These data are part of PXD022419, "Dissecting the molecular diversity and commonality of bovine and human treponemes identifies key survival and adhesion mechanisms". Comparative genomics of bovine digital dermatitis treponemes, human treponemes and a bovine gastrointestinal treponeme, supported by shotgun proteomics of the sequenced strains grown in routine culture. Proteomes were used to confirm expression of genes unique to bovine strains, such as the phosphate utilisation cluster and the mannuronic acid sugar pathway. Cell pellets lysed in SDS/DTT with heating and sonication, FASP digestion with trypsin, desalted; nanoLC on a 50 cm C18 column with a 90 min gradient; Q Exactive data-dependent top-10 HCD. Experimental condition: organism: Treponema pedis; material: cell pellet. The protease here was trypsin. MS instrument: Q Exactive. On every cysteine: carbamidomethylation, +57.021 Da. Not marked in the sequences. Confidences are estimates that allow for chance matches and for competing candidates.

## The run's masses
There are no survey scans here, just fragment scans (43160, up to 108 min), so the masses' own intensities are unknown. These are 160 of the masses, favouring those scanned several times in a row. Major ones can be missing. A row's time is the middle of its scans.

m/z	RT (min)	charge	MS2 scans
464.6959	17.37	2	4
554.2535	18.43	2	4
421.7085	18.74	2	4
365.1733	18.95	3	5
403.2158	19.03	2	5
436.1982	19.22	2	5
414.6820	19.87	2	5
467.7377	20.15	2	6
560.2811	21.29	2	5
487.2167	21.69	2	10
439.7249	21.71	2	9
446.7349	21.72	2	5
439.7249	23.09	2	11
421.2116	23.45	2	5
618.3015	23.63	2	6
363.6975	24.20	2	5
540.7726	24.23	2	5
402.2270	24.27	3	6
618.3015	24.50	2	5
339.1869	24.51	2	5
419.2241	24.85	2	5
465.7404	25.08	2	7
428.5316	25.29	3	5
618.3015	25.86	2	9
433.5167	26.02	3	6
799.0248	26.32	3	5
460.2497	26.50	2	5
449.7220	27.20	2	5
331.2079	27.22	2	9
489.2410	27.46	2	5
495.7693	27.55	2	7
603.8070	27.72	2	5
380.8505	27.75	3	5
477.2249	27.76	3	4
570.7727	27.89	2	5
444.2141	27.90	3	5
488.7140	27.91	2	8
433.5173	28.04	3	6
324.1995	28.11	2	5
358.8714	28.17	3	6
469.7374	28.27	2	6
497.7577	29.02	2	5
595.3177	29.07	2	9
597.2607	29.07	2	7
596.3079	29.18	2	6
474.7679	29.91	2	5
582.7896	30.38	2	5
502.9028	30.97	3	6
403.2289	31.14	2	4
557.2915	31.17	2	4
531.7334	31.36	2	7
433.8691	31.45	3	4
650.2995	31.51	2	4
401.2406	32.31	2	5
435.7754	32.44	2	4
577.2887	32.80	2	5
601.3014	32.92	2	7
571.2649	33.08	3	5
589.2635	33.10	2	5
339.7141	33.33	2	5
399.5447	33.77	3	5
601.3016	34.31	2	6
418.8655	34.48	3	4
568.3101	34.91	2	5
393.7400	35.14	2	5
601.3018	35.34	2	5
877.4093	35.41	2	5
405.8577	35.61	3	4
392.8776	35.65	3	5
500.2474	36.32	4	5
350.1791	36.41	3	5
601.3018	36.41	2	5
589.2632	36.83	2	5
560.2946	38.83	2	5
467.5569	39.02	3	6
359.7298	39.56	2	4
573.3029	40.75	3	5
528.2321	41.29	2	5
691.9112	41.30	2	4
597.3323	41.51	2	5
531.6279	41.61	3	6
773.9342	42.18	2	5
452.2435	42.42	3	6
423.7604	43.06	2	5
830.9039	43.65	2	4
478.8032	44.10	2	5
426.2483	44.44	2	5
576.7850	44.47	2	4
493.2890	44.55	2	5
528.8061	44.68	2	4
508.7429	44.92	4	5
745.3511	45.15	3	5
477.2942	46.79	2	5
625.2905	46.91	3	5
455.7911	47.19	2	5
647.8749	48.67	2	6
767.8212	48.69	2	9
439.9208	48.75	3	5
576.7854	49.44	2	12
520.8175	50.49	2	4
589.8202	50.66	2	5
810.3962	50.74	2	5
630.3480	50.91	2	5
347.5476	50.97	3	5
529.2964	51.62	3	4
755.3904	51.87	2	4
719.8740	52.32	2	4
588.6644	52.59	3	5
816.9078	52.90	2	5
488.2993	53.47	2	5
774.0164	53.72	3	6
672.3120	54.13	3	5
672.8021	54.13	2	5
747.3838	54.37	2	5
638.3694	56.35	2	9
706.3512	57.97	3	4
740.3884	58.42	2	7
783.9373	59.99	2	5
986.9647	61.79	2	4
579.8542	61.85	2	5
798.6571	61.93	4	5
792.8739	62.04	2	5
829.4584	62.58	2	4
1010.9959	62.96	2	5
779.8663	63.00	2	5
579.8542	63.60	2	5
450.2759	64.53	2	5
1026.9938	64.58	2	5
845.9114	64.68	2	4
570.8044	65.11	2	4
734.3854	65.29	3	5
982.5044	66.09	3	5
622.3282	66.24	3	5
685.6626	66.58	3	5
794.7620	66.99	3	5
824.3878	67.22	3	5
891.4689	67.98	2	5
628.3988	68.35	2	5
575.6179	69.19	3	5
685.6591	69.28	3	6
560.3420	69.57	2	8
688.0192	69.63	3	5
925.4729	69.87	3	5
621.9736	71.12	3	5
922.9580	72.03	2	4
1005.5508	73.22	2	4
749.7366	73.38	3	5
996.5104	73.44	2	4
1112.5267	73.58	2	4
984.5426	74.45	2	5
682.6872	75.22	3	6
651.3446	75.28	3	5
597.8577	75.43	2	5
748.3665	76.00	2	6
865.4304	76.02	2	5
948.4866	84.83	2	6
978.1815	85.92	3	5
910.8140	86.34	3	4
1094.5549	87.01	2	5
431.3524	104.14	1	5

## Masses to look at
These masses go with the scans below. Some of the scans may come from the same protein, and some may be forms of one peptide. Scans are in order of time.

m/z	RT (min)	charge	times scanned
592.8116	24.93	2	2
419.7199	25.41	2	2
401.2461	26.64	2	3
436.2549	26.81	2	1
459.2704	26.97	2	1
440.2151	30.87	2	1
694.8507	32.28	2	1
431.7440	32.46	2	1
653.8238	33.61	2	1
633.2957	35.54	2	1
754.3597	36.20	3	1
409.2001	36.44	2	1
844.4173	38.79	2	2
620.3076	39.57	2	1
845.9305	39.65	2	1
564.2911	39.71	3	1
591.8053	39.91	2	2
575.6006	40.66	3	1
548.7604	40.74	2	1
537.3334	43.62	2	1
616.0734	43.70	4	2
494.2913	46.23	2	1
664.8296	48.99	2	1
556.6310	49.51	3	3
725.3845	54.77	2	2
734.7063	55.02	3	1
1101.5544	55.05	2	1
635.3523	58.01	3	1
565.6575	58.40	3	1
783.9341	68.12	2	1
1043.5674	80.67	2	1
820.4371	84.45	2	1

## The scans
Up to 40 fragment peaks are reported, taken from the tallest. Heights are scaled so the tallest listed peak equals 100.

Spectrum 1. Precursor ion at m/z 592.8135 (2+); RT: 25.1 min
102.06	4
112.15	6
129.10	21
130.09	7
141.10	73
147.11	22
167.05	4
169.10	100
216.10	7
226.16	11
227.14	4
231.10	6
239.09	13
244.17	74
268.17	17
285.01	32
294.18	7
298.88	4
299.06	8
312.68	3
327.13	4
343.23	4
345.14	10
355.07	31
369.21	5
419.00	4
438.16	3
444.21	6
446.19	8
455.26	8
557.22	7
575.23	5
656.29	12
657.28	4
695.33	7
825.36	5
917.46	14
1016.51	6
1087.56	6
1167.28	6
Assignment: PAVTENTEVPK [99%]
Fragment annotation: imm E (102.06), y1-H2O (129.10), y1-NH3 (130.09), a2 (141.10), y1 (147.11), b2 (169.10), internal NT (216.10), y2-H2O (226.16), y2-NH3 (227.14), internal TE (231.10), y2 (244.17), b3 (268.17), internal TEN-H2O (327.13), y3 (343.23), internal TEN (345.14), b4 (369.21), internal VTEN (444.21), b7-H2O (695.33), b8-NH3 (825.36), y8 (917.46), y10 (1087.56)

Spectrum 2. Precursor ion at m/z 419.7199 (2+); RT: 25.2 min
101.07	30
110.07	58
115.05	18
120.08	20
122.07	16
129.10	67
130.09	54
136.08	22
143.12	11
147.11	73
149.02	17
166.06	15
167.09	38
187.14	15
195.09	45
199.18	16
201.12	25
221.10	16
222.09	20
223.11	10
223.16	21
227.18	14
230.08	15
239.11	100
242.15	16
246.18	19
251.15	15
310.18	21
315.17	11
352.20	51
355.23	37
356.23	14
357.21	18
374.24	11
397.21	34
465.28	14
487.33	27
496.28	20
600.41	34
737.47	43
Assignment: GGDIVSYK [99%]
Fragment annotation: b2 (115.05), y1-H2O (129.10), y1-NH3 (130.09), imm Y (136.08), y1 (147.11), b3 (230.08), y2 (310.18), y3 (397.21), y4 (496.28)
Probable co-eluting peptide: THIIQVK (2+), giving b2 (239.11), y2 (246.18), b3 (352.20), y3 (374.24), b4 (465.28), y4 (487.33), y5 (600.41), y6 (737.47)

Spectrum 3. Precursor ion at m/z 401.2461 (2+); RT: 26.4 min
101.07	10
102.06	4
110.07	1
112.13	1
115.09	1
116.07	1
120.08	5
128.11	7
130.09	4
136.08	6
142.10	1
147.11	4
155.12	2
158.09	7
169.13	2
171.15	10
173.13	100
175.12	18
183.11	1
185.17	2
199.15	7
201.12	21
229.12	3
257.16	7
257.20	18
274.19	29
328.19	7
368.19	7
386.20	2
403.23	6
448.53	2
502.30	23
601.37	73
Assignment: TVVVEVR [99%]
Fragment annotation: imm E (102.06), y1-NH3 (158.09), internal VV-CO (171.15), a2 (173.13), y1 (175.12), b2-H2O (183.11), internal VV (199.15), b2 (201.12), internal VE (229.12), y2-NH3 (257.16), y2 (274.19), internal VVE (328.19), y3-NH3 (386.20), y3 (403.23), y4 (502.30), y5 (601.37)

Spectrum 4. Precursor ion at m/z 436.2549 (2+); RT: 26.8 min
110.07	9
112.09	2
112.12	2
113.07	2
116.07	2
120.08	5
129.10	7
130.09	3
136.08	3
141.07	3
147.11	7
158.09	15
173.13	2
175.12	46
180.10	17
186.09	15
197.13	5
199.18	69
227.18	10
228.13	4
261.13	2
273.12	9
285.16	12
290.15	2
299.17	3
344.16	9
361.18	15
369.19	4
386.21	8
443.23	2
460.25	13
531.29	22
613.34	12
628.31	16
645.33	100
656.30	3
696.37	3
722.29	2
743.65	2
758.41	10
Assignment: ILNQLDR [99%]
Fragment annotation: imm R-NH3 (112.09), y1-NH3 (158.09), y1 (175.12), a2 (199.18), b2 (227.18), internal LN (228.13), y2-NH3 (273.12), y2 (290.15), y4 (531.29), y5-NH3 (628.31), y5 (645.33), y6 (758.41)

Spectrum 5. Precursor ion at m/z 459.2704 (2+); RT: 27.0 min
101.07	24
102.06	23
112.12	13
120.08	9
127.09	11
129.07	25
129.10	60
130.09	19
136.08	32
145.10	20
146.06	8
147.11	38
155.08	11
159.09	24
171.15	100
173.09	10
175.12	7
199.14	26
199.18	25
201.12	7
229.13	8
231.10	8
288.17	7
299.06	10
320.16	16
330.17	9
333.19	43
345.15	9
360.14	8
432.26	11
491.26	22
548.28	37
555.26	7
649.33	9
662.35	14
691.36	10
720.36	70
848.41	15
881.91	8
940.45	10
Assignment: no reliable match

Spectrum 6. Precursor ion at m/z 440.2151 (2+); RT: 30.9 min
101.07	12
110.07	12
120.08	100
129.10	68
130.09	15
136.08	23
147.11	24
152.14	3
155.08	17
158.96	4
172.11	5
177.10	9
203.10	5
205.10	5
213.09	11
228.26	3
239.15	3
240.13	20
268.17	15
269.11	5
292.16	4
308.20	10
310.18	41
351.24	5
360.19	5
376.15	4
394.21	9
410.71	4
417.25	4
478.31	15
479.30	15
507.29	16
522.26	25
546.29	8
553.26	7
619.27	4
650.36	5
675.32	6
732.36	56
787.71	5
Assignment: FGEEERL [65%]
Fragment annotation: imm F (120.08), a2 (177.10), b2 (205.10), y3 (417.25), y4 (546.29), y5 (675.32), y6 (732.36)

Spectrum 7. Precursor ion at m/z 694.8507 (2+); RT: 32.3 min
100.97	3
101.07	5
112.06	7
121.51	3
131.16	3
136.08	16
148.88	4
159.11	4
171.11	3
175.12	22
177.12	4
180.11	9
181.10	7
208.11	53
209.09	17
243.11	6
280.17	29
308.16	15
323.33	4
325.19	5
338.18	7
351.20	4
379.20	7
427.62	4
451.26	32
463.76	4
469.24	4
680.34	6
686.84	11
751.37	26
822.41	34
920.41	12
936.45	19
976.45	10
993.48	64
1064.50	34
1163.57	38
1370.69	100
Assignment: QPVAGNAANDLYR [99%]
Fragment annotation: a1 (101.07), imm Y (136.08), internal VA (171.11), y1 (175.12), b2-H2O (208.11), b2-NH3 (209.09), internal AGN (243.11), b3-NH3 (308.16), b3 (325.19), y2 (338.18), b4-NH3 (379.20), y3 (451.26), y5 (680.34), y6 (751.37), y7 (822.41), b10-H2O (920.41), y8 (936.45), y9-NH3 (976.45), y9 (993.48), y10 (1064.50), y11 (1163.57)

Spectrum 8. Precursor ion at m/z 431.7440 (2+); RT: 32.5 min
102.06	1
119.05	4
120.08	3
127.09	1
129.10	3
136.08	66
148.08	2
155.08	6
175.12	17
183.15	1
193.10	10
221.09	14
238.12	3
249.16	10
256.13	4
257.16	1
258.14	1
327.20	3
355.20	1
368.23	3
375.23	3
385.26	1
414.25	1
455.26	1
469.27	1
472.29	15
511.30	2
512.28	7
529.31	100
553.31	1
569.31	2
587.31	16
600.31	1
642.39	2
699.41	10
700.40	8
Assignment: YGIPGTVR [98%]
Fragment annotation: internal PG-CO (127.09), imm Y (136.08), internal PG (155.08), y1 (175.12), a2 (193.10), b2 (221.09), internal PGT-H2O (238.12), internal PGT (256.13), y2-NH3 (257.16), internal GTV (258.14), internal PGTV (355.20), y3 (375.23), y4-H2O (414.25), y5-H2O (511.30), y5-NH3 (512.28), y5 (529.31), y6 (642.39), y7 (699.41)

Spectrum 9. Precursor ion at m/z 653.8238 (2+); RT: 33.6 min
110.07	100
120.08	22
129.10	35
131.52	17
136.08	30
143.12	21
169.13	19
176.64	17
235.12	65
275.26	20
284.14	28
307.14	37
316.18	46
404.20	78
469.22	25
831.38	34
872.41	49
Assignment: HPVTPWGQPCK [90%]
Fragment annotation: imm H (110.07), y1-H2O (129.10), b2 (235.12), internal PW (284.14), y2 (307.14), b3-H2O (316.18), y3 (404.20), internal PWGQ (469.22), y7 (872.41)

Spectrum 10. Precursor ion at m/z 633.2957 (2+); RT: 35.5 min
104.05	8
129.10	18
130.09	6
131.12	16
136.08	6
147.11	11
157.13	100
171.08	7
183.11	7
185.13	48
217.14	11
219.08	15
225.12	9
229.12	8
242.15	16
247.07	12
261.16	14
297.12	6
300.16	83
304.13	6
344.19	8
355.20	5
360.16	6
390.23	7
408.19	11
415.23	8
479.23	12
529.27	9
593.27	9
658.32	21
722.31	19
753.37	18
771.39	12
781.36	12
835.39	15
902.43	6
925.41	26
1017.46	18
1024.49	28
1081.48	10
Assignment: ADIDTDRM(ox)NAK [85%]
Fragment annotation: imm M (104.05), y1-H2O (129.10), y1-NH3 (130.09), y1 (147.11), b3 (300.16), y4-CH4SO (415.23), y4 (479.23), y8-CH4SO (902.43)

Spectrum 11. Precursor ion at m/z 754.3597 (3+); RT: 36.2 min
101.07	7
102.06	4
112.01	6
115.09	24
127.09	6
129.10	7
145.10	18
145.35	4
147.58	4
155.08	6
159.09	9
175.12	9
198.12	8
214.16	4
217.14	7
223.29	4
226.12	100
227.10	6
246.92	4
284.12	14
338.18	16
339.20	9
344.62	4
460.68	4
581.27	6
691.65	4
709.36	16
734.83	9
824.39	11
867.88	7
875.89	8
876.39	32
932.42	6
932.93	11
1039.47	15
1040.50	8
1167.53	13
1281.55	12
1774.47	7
Assignment: TAPQIGPEWNQSQDKNEYR [99%]
Fragment annotation: imm Q (101.07), imm E (102.06), a2 (145.10), b2-H2O (155.08), imm W (159.09), y1 (175.12), internal GPE (284.12), y2 (338.18), internal PQI (339.20), y4 (581.27), y5 (709.36), y6 (824.39), y14(2+) (875.89), y15(2+) (932.42), y8 (1039.47), y9 (1167.53)

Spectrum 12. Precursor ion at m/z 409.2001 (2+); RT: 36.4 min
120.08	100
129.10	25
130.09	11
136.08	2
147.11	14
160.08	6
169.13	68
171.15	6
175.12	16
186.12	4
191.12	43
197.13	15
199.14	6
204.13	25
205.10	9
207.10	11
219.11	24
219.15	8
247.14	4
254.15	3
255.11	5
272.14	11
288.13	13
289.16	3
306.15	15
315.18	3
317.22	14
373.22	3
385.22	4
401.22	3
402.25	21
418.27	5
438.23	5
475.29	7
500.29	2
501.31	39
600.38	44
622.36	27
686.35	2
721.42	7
Assignment: MTFSGFK [90%]
Fragment annotation: imm F (120.08), y1-H2O (129.10), y1-NH3 (130.09), y1 (147.11), a2 (205.10), y4 (438.23), y6 (686.35)

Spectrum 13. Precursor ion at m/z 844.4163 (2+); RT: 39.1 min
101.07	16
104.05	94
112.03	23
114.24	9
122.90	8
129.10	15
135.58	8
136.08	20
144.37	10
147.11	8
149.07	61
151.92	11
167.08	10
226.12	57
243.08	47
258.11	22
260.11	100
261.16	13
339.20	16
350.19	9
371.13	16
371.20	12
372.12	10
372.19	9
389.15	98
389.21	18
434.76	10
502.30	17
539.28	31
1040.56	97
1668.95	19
Assignment: MQEMQPQIAEIQNK [99%]
Fragment annotation: imm Q (101.07), imm M (104.05), y1-H2O (129.10), y1 (147.11), internal QP (226.12), b2-NH3 (243.08), internal QE (258.11), b2 (260.11), y2 (261.16), internal PQI (339.20), b3-H2O (371.13), y3-H2O (371.20), b3-NH3 (372.12), y3-NH3 (372.19), b3 (389.15), y3 (389.21), y4 (502.30), internal PQIAE (539.28), y9 (1040.56)

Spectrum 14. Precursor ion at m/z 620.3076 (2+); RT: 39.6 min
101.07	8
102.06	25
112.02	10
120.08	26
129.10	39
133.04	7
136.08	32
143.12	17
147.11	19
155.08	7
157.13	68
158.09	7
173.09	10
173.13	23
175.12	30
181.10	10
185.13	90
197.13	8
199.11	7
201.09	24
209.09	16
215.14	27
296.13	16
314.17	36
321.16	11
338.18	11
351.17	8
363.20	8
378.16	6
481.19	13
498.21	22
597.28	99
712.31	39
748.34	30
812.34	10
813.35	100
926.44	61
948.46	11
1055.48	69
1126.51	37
Assignment: IAELTDVCYR [99%]
Fragment annotation: imm E (102.06), imm C(cam) (133.04), imm Y (136.08), a2 (157.13), y1-NH3 (158.09), internal AE-CO (173.09), y1 (175.12), b2 (185.13), internal LT-H2O (197.13), internal AE (201.09), internal LT (215.14), b3 (314.17), y2-NH3 (321.16), y2 (338.18), y3-NH3 (481.19), y3 (498.21), y4 (597.28), y5 (712.31), y6 (813.35), y7 (926.44), y8 (1055.48)

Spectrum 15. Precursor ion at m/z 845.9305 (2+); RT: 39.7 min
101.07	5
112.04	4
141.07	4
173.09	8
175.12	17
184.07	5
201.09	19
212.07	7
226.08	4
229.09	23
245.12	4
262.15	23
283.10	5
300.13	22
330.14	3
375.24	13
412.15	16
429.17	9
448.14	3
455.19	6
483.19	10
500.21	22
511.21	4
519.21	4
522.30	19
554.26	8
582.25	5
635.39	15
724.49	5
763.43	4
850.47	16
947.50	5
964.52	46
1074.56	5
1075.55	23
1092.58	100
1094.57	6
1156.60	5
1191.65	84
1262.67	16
Assignment: AENNAVQNSQIFISR [99%]
Fragment annotation: imm Q (101.07), a2 (173.09), y1 (175.12), b2 (201.09), internal NN (229.09), y2-NH3 (245.12), y2 (262.15), internal NNA (300.13), internal QNS (330.14), y3 (375.24), b4-NH3 (412.15), b4 (429.17), b5-NH3 (483.19), b5 (500.21), y4 (522.30), b6-NH3 (582.25), y5 (635.39), y6 (763.43), y7 (850.47), y8-NH3 (947.50), y8 (964.52), y9-H2O (1074.56), y9-NH3 (1075.55), y9 (1092.58), y10 (1191.65), y11 (1262.67)

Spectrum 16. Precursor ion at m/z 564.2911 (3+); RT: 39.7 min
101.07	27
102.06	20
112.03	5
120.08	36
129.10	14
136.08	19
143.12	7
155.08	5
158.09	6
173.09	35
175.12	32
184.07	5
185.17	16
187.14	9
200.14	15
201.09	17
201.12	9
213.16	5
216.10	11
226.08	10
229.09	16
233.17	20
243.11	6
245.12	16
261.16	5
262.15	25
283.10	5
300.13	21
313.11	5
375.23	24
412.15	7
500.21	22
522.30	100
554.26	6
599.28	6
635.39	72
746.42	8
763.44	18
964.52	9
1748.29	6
The same neutral mass as scan 15, in a different charge state and at about the same time. The peaks in common include that scan's b5, y1, y2, y3, y4, y5, y6 and y8.
Assignment: AENNAVQNSQIFISR [99%]
Fragment annotation: imm E (102.06), imm F (120.08), y1-NH3 (158.09), a2 (173.09), y1 (175.12), b2 (201.09), internal IS (201.12), internal SQ (216.10), internal NN (229.09), internal IF-CO (233.17), internal QN (243.11), y2-NH3 (245.12), internal IF (261.16), y2 (262.15), internal NNA (300.13), y3 (375.23), b4-NH3 (412.15), b5 (500.21), y4 (522.30), b6 (599.28), y5 (635.39), y6-NH3 (746.42), y6 (763.44), y8 (964.52)

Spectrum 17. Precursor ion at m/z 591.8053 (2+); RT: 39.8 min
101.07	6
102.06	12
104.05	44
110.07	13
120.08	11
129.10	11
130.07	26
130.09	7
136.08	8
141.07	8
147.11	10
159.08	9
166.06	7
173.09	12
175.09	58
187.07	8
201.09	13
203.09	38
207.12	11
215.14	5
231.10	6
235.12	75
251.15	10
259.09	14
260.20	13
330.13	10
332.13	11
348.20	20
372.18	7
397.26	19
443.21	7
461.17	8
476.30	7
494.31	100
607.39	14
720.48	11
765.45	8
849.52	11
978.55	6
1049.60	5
Assignment: ADGSSSVFTLAK [90%]
Fragment annotation: imm F (120.08), y1-H2O (129.10), y1-NH3 (130.09), y1 (147.11), a2 (159.08), b2 (187.07), y7 (765.45)
Probable co-eluting peptide: MAEEIIPHLK (2+), giving b2 (203.09), y2 (260.20), b3 (332.13), y3 (397.26), b4 (461.17), y4 (494.31), y5 (607.39), y6 (720.48), y7 (849.52), y9 (1049.60)

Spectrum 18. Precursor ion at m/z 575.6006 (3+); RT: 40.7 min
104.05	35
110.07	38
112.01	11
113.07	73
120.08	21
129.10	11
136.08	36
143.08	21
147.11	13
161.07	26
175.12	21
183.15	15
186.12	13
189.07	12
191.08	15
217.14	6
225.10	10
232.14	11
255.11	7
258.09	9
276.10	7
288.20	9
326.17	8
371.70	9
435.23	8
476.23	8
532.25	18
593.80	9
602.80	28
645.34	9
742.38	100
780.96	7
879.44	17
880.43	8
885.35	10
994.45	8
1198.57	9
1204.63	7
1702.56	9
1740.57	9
Assignment: GMSMNPIDHPLGGGEGR [99%]
Fragment annotation: imm M (104.05), imm H (110.07), a2 (161.07), y1 (175.12), b2 (189.07), y2 (232.14), b3-H2O (258.09), b3 (276.10), y8(2+) (371.70), y6 (532.25), y12-H2O(2+) (593.80), y12(2+) (602.80), y7 (645.34), y8 (742.38), y9 (879.44), y10 (994.45), y12 (1204.63)

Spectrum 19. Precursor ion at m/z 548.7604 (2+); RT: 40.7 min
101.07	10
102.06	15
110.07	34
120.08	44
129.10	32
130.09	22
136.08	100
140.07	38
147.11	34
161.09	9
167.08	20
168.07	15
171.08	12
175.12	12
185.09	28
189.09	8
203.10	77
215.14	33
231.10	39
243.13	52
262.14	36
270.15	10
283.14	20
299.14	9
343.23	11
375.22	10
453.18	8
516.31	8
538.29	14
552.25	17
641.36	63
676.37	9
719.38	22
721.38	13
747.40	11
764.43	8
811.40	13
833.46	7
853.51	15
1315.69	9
Assignment: YFSYFANGK [60%]
Fragment annotation: imm F (120.08), y1-H2O (129.10), y1-NH3 (130.09), imm Y (136.08), y1 (147.11), a2 (283.14)

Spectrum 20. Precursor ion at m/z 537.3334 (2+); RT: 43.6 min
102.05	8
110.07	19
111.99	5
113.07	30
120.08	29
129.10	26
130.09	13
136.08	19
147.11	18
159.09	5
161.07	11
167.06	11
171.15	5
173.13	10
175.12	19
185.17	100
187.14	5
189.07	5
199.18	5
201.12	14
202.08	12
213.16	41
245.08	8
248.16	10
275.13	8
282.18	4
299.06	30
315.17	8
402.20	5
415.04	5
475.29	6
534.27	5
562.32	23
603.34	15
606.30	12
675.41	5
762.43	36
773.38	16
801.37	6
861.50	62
Assignment: IVVSISNLTK [99%]
Fragment annotation: y1-H2O (129.10), y1-NH3 (130.09), y1 (147.11), internal SI-CO (173.13), a2 (185.17), internal SI (201.12), internal SN (202.08), b2 (213.16), y2 (248.16), internal ISN (315.17), internal SISN (402.20), y4 (475.29), y5 (562.32), y6 (675.41), y7 (762.43), y8 (861.50)

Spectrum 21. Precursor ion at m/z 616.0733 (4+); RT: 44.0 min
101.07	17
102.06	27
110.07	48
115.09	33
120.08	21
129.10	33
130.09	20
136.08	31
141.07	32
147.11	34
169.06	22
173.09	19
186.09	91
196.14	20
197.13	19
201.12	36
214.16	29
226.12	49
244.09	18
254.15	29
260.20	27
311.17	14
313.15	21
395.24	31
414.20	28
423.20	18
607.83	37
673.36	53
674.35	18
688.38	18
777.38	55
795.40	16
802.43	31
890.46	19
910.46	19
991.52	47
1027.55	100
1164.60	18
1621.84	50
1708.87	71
Assignment: unknown

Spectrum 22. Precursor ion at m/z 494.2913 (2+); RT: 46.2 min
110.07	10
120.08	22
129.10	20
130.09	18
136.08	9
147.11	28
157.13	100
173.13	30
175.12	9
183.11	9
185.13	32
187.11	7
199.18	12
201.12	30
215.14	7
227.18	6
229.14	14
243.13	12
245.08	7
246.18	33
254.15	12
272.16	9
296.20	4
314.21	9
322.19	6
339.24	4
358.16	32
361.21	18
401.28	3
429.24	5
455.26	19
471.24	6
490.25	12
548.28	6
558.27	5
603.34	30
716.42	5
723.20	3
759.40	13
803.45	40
Assignment: ALSLLEDVK [99%]
Fragment annotation: y1-H2O (129.10), y1-NH3 (130.09), y1 (147.11), a2 (157.13), internal LS-CO (173.13), internal LS-H2O (183.11), b2 (185.13), internal LL-CO (199.18), internal LS (201.12), internal LE-CO (215.14), internal LL (227.18), internal LE (243.13), internal ED (245.08), y2 (246.18), b3-H2O (254.15), b3 (272.16), internal LSL-H2O (296.20), internal LSL (314.21), internal LED (358.16), y3 (361.21), y4 (490.25), y5 (603.34), y6 (716.42), y7 (803.45)

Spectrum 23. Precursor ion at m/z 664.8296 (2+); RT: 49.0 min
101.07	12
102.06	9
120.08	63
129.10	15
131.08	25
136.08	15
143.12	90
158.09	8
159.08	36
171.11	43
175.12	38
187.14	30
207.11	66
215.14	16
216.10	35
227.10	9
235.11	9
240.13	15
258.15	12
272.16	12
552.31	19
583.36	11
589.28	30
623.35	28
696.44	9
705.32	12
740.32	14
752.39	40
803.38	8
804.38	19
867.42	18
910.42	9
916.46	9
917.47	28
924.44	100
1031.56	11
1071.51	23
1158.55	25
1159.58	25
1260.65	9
Assignment: GLSFGDEAYTLR [99%]
Fragment annotation: imm E (102.06), imm F (120.08), imm Y (136.08), a2 (143.12), y1-NH3 (158.09), b2 (171.11), y1 (175.12), internal TL-CO (187.14), internal SF-CO (207.11), internal TL (215.14), internal SF (235.11), b3-H2O (240.13), b3 (258.15), y4 (552.31), y5 (623.35), y6 (752.39), y7 (867.42), y8 (924.44), y9 (1071.51), y10 (1158.55)

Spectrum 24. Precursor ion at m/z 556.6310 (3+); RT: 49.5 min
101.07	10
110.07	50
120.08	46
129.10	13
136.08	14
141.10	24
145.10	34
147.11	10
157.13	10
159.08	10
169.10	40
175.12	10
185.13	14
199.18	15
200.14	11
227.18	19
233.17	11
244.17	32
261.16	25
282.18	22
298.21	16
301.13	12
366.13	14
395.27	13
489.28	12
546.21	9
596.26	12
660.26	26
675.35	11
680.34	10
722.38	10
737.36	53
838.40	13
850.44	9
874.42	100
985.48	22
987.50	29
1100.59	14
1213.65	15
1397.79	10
Assignment: SANIALIFYADGEKR [90%]
Fragment annotation: imm F (120.08), imm Y (136.08), b2 (159.08), y1 (175.12), y4 (489.28), y6 (675.35), y7 (838.40), y8 (985.48)
Probable co-eluting peptide: TAPAILLIHGYTGSPR (3+), giving y6 (680.34), y7 (737.36), y8 (874.42), y9 (987.50), y10 (1100.59), y13 (1397.79)

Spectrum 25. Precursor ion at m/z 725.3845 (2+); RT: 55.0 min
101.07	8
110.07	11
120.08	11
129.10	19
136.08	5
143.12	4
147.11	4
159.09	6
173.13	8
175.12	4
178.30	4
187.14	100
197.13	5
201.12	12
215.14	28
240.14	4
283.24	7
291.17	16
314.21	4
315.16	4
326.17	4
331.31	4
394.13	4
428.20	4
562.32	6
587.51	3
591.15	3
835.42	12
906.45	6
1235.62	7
Assignment: TITDLASWTAVSGK [90%]
Fragment annotation: y1-H2O (129.10), y1 (147.11), imm W (159.09), a2 (187.14), b2-H2O (197.13), b2 (215.14), y3 (291.17), internal AVSG (315.16), y6 (562.32), y8 (835.42), y9 (906.45), y12 (1235.62)

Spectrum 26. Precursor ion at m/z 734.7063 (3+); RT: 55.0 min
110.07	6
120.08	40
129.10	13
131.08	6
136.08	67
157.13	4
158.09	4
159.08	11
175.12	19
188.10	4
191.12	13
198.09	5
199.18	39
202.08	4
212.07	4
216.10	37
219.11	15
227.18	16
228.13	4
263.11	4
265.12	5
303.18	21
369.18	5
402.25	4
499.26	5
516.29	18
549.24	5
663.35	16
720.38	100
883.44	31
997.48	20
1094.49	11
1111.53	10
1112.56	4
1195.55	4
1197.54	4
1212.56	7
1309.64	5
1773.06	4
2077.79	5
Assignment: LLNTYNSALTNNYGFNNLR [99%]
Fragment annotation: imm F (120.08), internal SA-CO (131.08), imm Y (136.08), y1-NH3 (158.09), internal SA (159.08), y1 (175.12), internal NT-CO (188.10), internal NT-H2O (198.09), a2 (199.18), internal NS (202.08), internal NT (216.10), b2 (227.18), internal LN (228.13), internal TY (265.12), y3 (402.25), y4-NH3 (499.26), y4 (516.29), y5 (663.35), y6 (720.38), y7 (883.44), y8 (997.48), y9-NH3 (1094.49), y9 (1111.53), y10-NH3 (1195.55), y10 (1212.56)

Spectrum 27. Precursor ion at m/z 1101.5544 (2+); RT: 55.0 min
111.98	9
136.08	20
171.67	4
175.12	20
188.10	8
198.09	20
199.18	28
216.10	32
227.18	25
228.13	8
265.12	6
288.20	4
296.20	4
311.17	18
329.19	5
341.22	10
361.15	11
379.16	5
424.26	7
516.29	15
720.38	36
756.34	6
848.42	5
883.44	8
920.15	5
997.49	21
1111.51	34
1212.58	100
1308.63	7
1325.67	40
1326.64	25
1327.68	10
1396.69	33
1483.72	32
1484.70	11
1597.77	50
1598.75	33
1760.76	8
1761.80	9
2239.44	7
The same neutral mass as scan 26, at another charge and at about the same time. Recurring here: scan 26's b2, y1, y4, y6, y7, y8 and y10.
Assignment: LLNTYNSALTNNYGFNNLR [99%]
Fragment annotation: imm Y (136.08), y1 (175.12), internal NT-CO (188.10), internal NT-H2O (198.09), a2 (199.18), internal NT (216.10), b2 (227.18), internal LN (228.13), internal TY (265.12), y2 (288.20), b3 (341.22), internal NTY-H2O (361.15), internal NTY (379.16), b4-H2O (424.26), y4 (516.29), y6 (720.38), y7 (883.44), y8 (997.49), y10 (1212.58), y11-NH3 (1308.63), y11 (1325.67), y12 (1396.69), y13 (1483.72), y14 (1597.77)

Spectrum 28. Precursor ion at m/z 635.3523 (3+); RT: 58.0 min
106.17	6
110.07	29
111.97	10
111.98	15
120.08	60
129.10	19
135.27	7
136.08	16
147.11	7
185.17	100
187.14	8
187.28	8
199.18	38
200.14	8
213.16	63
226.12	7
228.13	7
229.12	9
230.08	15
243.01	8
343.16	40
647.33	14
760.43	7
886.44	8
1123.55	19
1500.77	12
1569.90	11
Assignment: LVILDNLDFTIEENKK [90%]
Fragment annotation: imm F (120.08), y1-H2O (129.10), y1 (147.11), a2 (185.17), internal NL-CO (200.14), b2 (213.16), internal NL (228.13), internal LD (229.12), internal DN (230.08), internal LDN (343.16), y5 (647.33), y6 (760.43), y9 (1123.55)

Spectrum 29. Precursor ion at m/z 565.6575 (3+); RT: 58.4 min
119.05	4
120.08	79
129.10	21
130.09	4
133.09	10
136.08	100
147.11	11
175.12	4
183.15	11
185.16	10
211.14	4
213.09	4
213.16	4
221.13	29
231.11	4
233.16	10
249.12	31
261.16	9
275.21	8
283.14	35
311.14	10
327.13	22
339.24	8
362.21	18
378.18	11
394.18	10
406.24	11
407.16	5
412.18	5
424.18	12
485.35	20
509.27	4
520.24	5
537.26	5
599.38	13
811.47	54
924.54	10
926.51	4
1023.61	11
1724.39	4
Assignment: YFTFIVIPDNPIKK [99%]
Fragment annotation: imm F (120.08), y1-H2O (129.10), y1-NH3 (130.09), imm Y (136.08), y1 (147.11), internal IP-CO (183.15), internal IV-CO (185.16), internal IP (211.14), internal PD (213.09), internal IV (213.16), internal FT-CO (221.13), internal FT-H2O (231.11), internal FI-CO (233.16), internal FT (249.12), internal FI (261.16), y2 (275.21), a2 (283.14), b2 (311.14), internal PDN (327.13), internal PIK (339.24), internal TFI (362.21), b3-H2O (394.18), y7(2+) (406.24), b3 (412.18), internal PDNP (424.18), y4 (485.35), internal FTFI (509.27), internal PDNPI (537.26), y5 (599.38), y7 (811.47), y8 (924.54), y9 (1023.61)

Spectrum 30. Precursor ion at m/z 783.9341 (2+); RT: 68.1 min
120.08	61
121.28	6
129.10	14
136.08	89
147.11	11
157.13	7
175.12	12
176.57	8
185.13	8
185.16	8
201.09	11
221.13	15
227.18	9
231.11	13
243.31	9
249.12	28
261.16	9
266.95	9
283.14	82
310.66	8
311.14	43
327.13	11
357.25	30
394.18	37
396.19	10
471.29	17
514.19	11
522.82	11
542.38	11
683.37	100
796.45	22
Against scan 29, this peptide measures about 128.10 Da lighter. The peaks in common include scan 29's b2 and y1. Moved by the same mass: scan 29's y4 to 357.25 (y3 here), y5 to 471.29 (y4 here), y7 to 683.37 (y6 here), y8 to 796.45 (y7 here).
Assignment: YFTFIVIPDNPIK [99%]
Fragment annotation: imm F (120.08), y1-H2O (129.10), imm Y (136.08), y1 (147.11), internal FT-CO (221.13), internal FT-H2O (231.11), internal FT (249.12), internal FI (261.16), a2 (283.14), b2 (311.14), internal PDN (327.13), y3 (357.25), b3-H2O (394.18), internal FTF (396.19), y4 (471.29), y6 (683.37), y7 (796.45)

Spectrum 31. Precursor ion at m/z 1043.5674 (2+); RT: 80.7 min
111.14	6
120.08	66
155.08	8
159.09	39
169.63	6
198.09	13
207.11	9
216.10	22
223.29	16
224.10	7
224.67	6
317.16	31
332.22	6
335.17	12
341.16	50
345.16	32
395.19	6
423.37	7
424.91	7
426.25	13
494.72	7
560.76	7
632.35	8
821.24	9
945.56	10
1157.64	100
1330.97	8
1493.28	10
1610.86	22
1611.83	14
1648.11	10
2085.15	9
Assignment: GASFIPGWIPDLSLGDSILK [90%]
Fragment annotation: imm F (120.08), internal PG (155.08), imm W (159.09), b3-H2O (198.09), b3 (216.10), internal PGW (341.16), b4-H2O (345.16), y6 (632.35), y9 (945.56), y11 (1157.64), y15 (1610.86)

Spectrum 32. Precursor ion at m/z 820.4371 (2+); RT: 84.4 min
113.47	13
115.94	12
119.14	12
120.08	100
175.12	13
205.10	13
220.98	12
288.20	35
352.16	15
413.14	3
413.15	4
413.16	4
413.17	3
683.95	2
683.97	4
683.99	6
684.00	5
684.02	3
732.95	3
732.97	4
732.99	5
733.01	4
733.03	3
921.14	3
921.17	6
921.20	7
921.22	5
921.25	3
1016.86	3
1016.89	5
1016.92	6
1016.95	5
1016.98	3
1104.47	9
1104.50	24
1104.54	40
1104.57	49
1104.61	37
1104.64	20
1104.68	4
Assignment: FGFALPFLGWTDLR [90%]
Fragment annotation: imm F (120.08), y1 (175.12), b2 (205.10), y2 (288.20), b3 (352.16), y9 (1104.57)

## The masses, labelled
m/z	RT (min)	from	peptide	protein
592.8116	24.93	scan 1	PAVTENTEVPK	yidC
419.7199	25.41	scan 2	GGDIVSYK	yidC
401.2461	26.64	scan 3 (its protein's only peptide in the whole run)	TVVVEVR	rpsQ (rests on one peptide)
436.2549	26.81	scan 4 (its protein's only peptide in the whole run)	ILNQLDR	Probable DNA 3'-5' helicase RecG (A0A1I3L8J7) (rests on one peptide)
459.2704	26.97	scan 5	unlabelled	-
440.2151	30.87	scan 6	FGEEERL (uncertain)	lolD, if the peptide is right
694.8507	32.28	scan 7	QPVAGNAANDLYR	yidC
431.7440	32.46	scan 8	YGIPGTVR	a variant or close relative of rplB
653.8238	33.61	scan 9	HPVTPWGQPCK	a variant or close relative of rplB
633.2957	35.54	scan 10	ADIDTDRM(ox)NAK	thrS
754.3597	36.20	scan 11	TAPQIGPEWNQSQDKNEYR	yidC
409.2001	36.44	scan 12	MTFSGFK	yidC
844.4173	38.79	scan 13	MQEMQPQIAEIQNK	yidC
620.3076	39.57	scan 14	IAELTDVCYR	lolD
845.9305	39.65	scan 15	AENNAVQNSQIFISR	yidC
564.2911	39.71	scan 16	AENNAVQNSQIFISR	yidC
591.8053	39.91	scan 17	ADGSSSVFTLAK	yidC
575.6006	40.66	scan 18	GMSMNPIDHPLGGGEGR	a variant or close relative of rplB
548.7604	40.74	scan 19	YFSYFANGK (uncertain)	yidC, if the peptide is right
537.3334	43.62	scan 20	IVVSISNLTK	lolD
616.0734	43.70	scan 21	unlabelled	-
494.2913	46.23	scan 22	ALSLLEDVK	lolD
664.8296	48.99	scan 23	GLSFGDEAYTLR	yidC
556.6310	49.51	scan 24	SANIALIFYADGEKR	rplB
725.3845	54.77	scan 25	TITDLASWTAVSGK	yidC
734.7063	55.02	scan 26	LLNTYNSALTNNYGFNNLR	yidC
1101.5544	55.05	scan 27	LLNTYNSALTNNYGFNNLR	yidC
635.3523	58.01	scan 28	LVILDNLDFTIEENKK	lolD
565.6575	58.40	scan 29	YFTFIVIPDNPIKK	yidC
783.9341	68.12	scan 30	YFTFIVIPDNPIK	yidC
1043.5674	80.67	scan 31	GASFIPGWIPDLSLGDSILK	yidC
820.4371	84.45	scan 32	FGFALPFLGWTDLR	yidC

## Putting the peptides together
- Scans 1, 2, 7, 11, 12, 13, 15, 16, 17, 23, 25, 26, 27, 29, 30, 31 and 32: 15 peptides of Membrane protein insertase YidC (yidC, S6A9A8, Treponema pedis). These scans cover residues 37-47, 91-98, 166-177, 202-232, 255-317, 327-345, 406-419 and 471-504 of its 580 residues. Scan 19 may belong here too.
- Scans 8, 9, 18 and 24: 4 peptides of Large ribosomal subunit protein uL2 (rplB, A0A0B7GXP4, Treponema phagedenis) or of its close relatives.
- Scans 14, 20, 22 and 28: 4 peptides of Lipoprotein releasing system, ATP-binding protein (lolD, S6A100, Treponema pedis). These scans cover residues 4-13, 22-37, 133-141 and 215-224 of its 241 residues. Scan 6 may belong here too.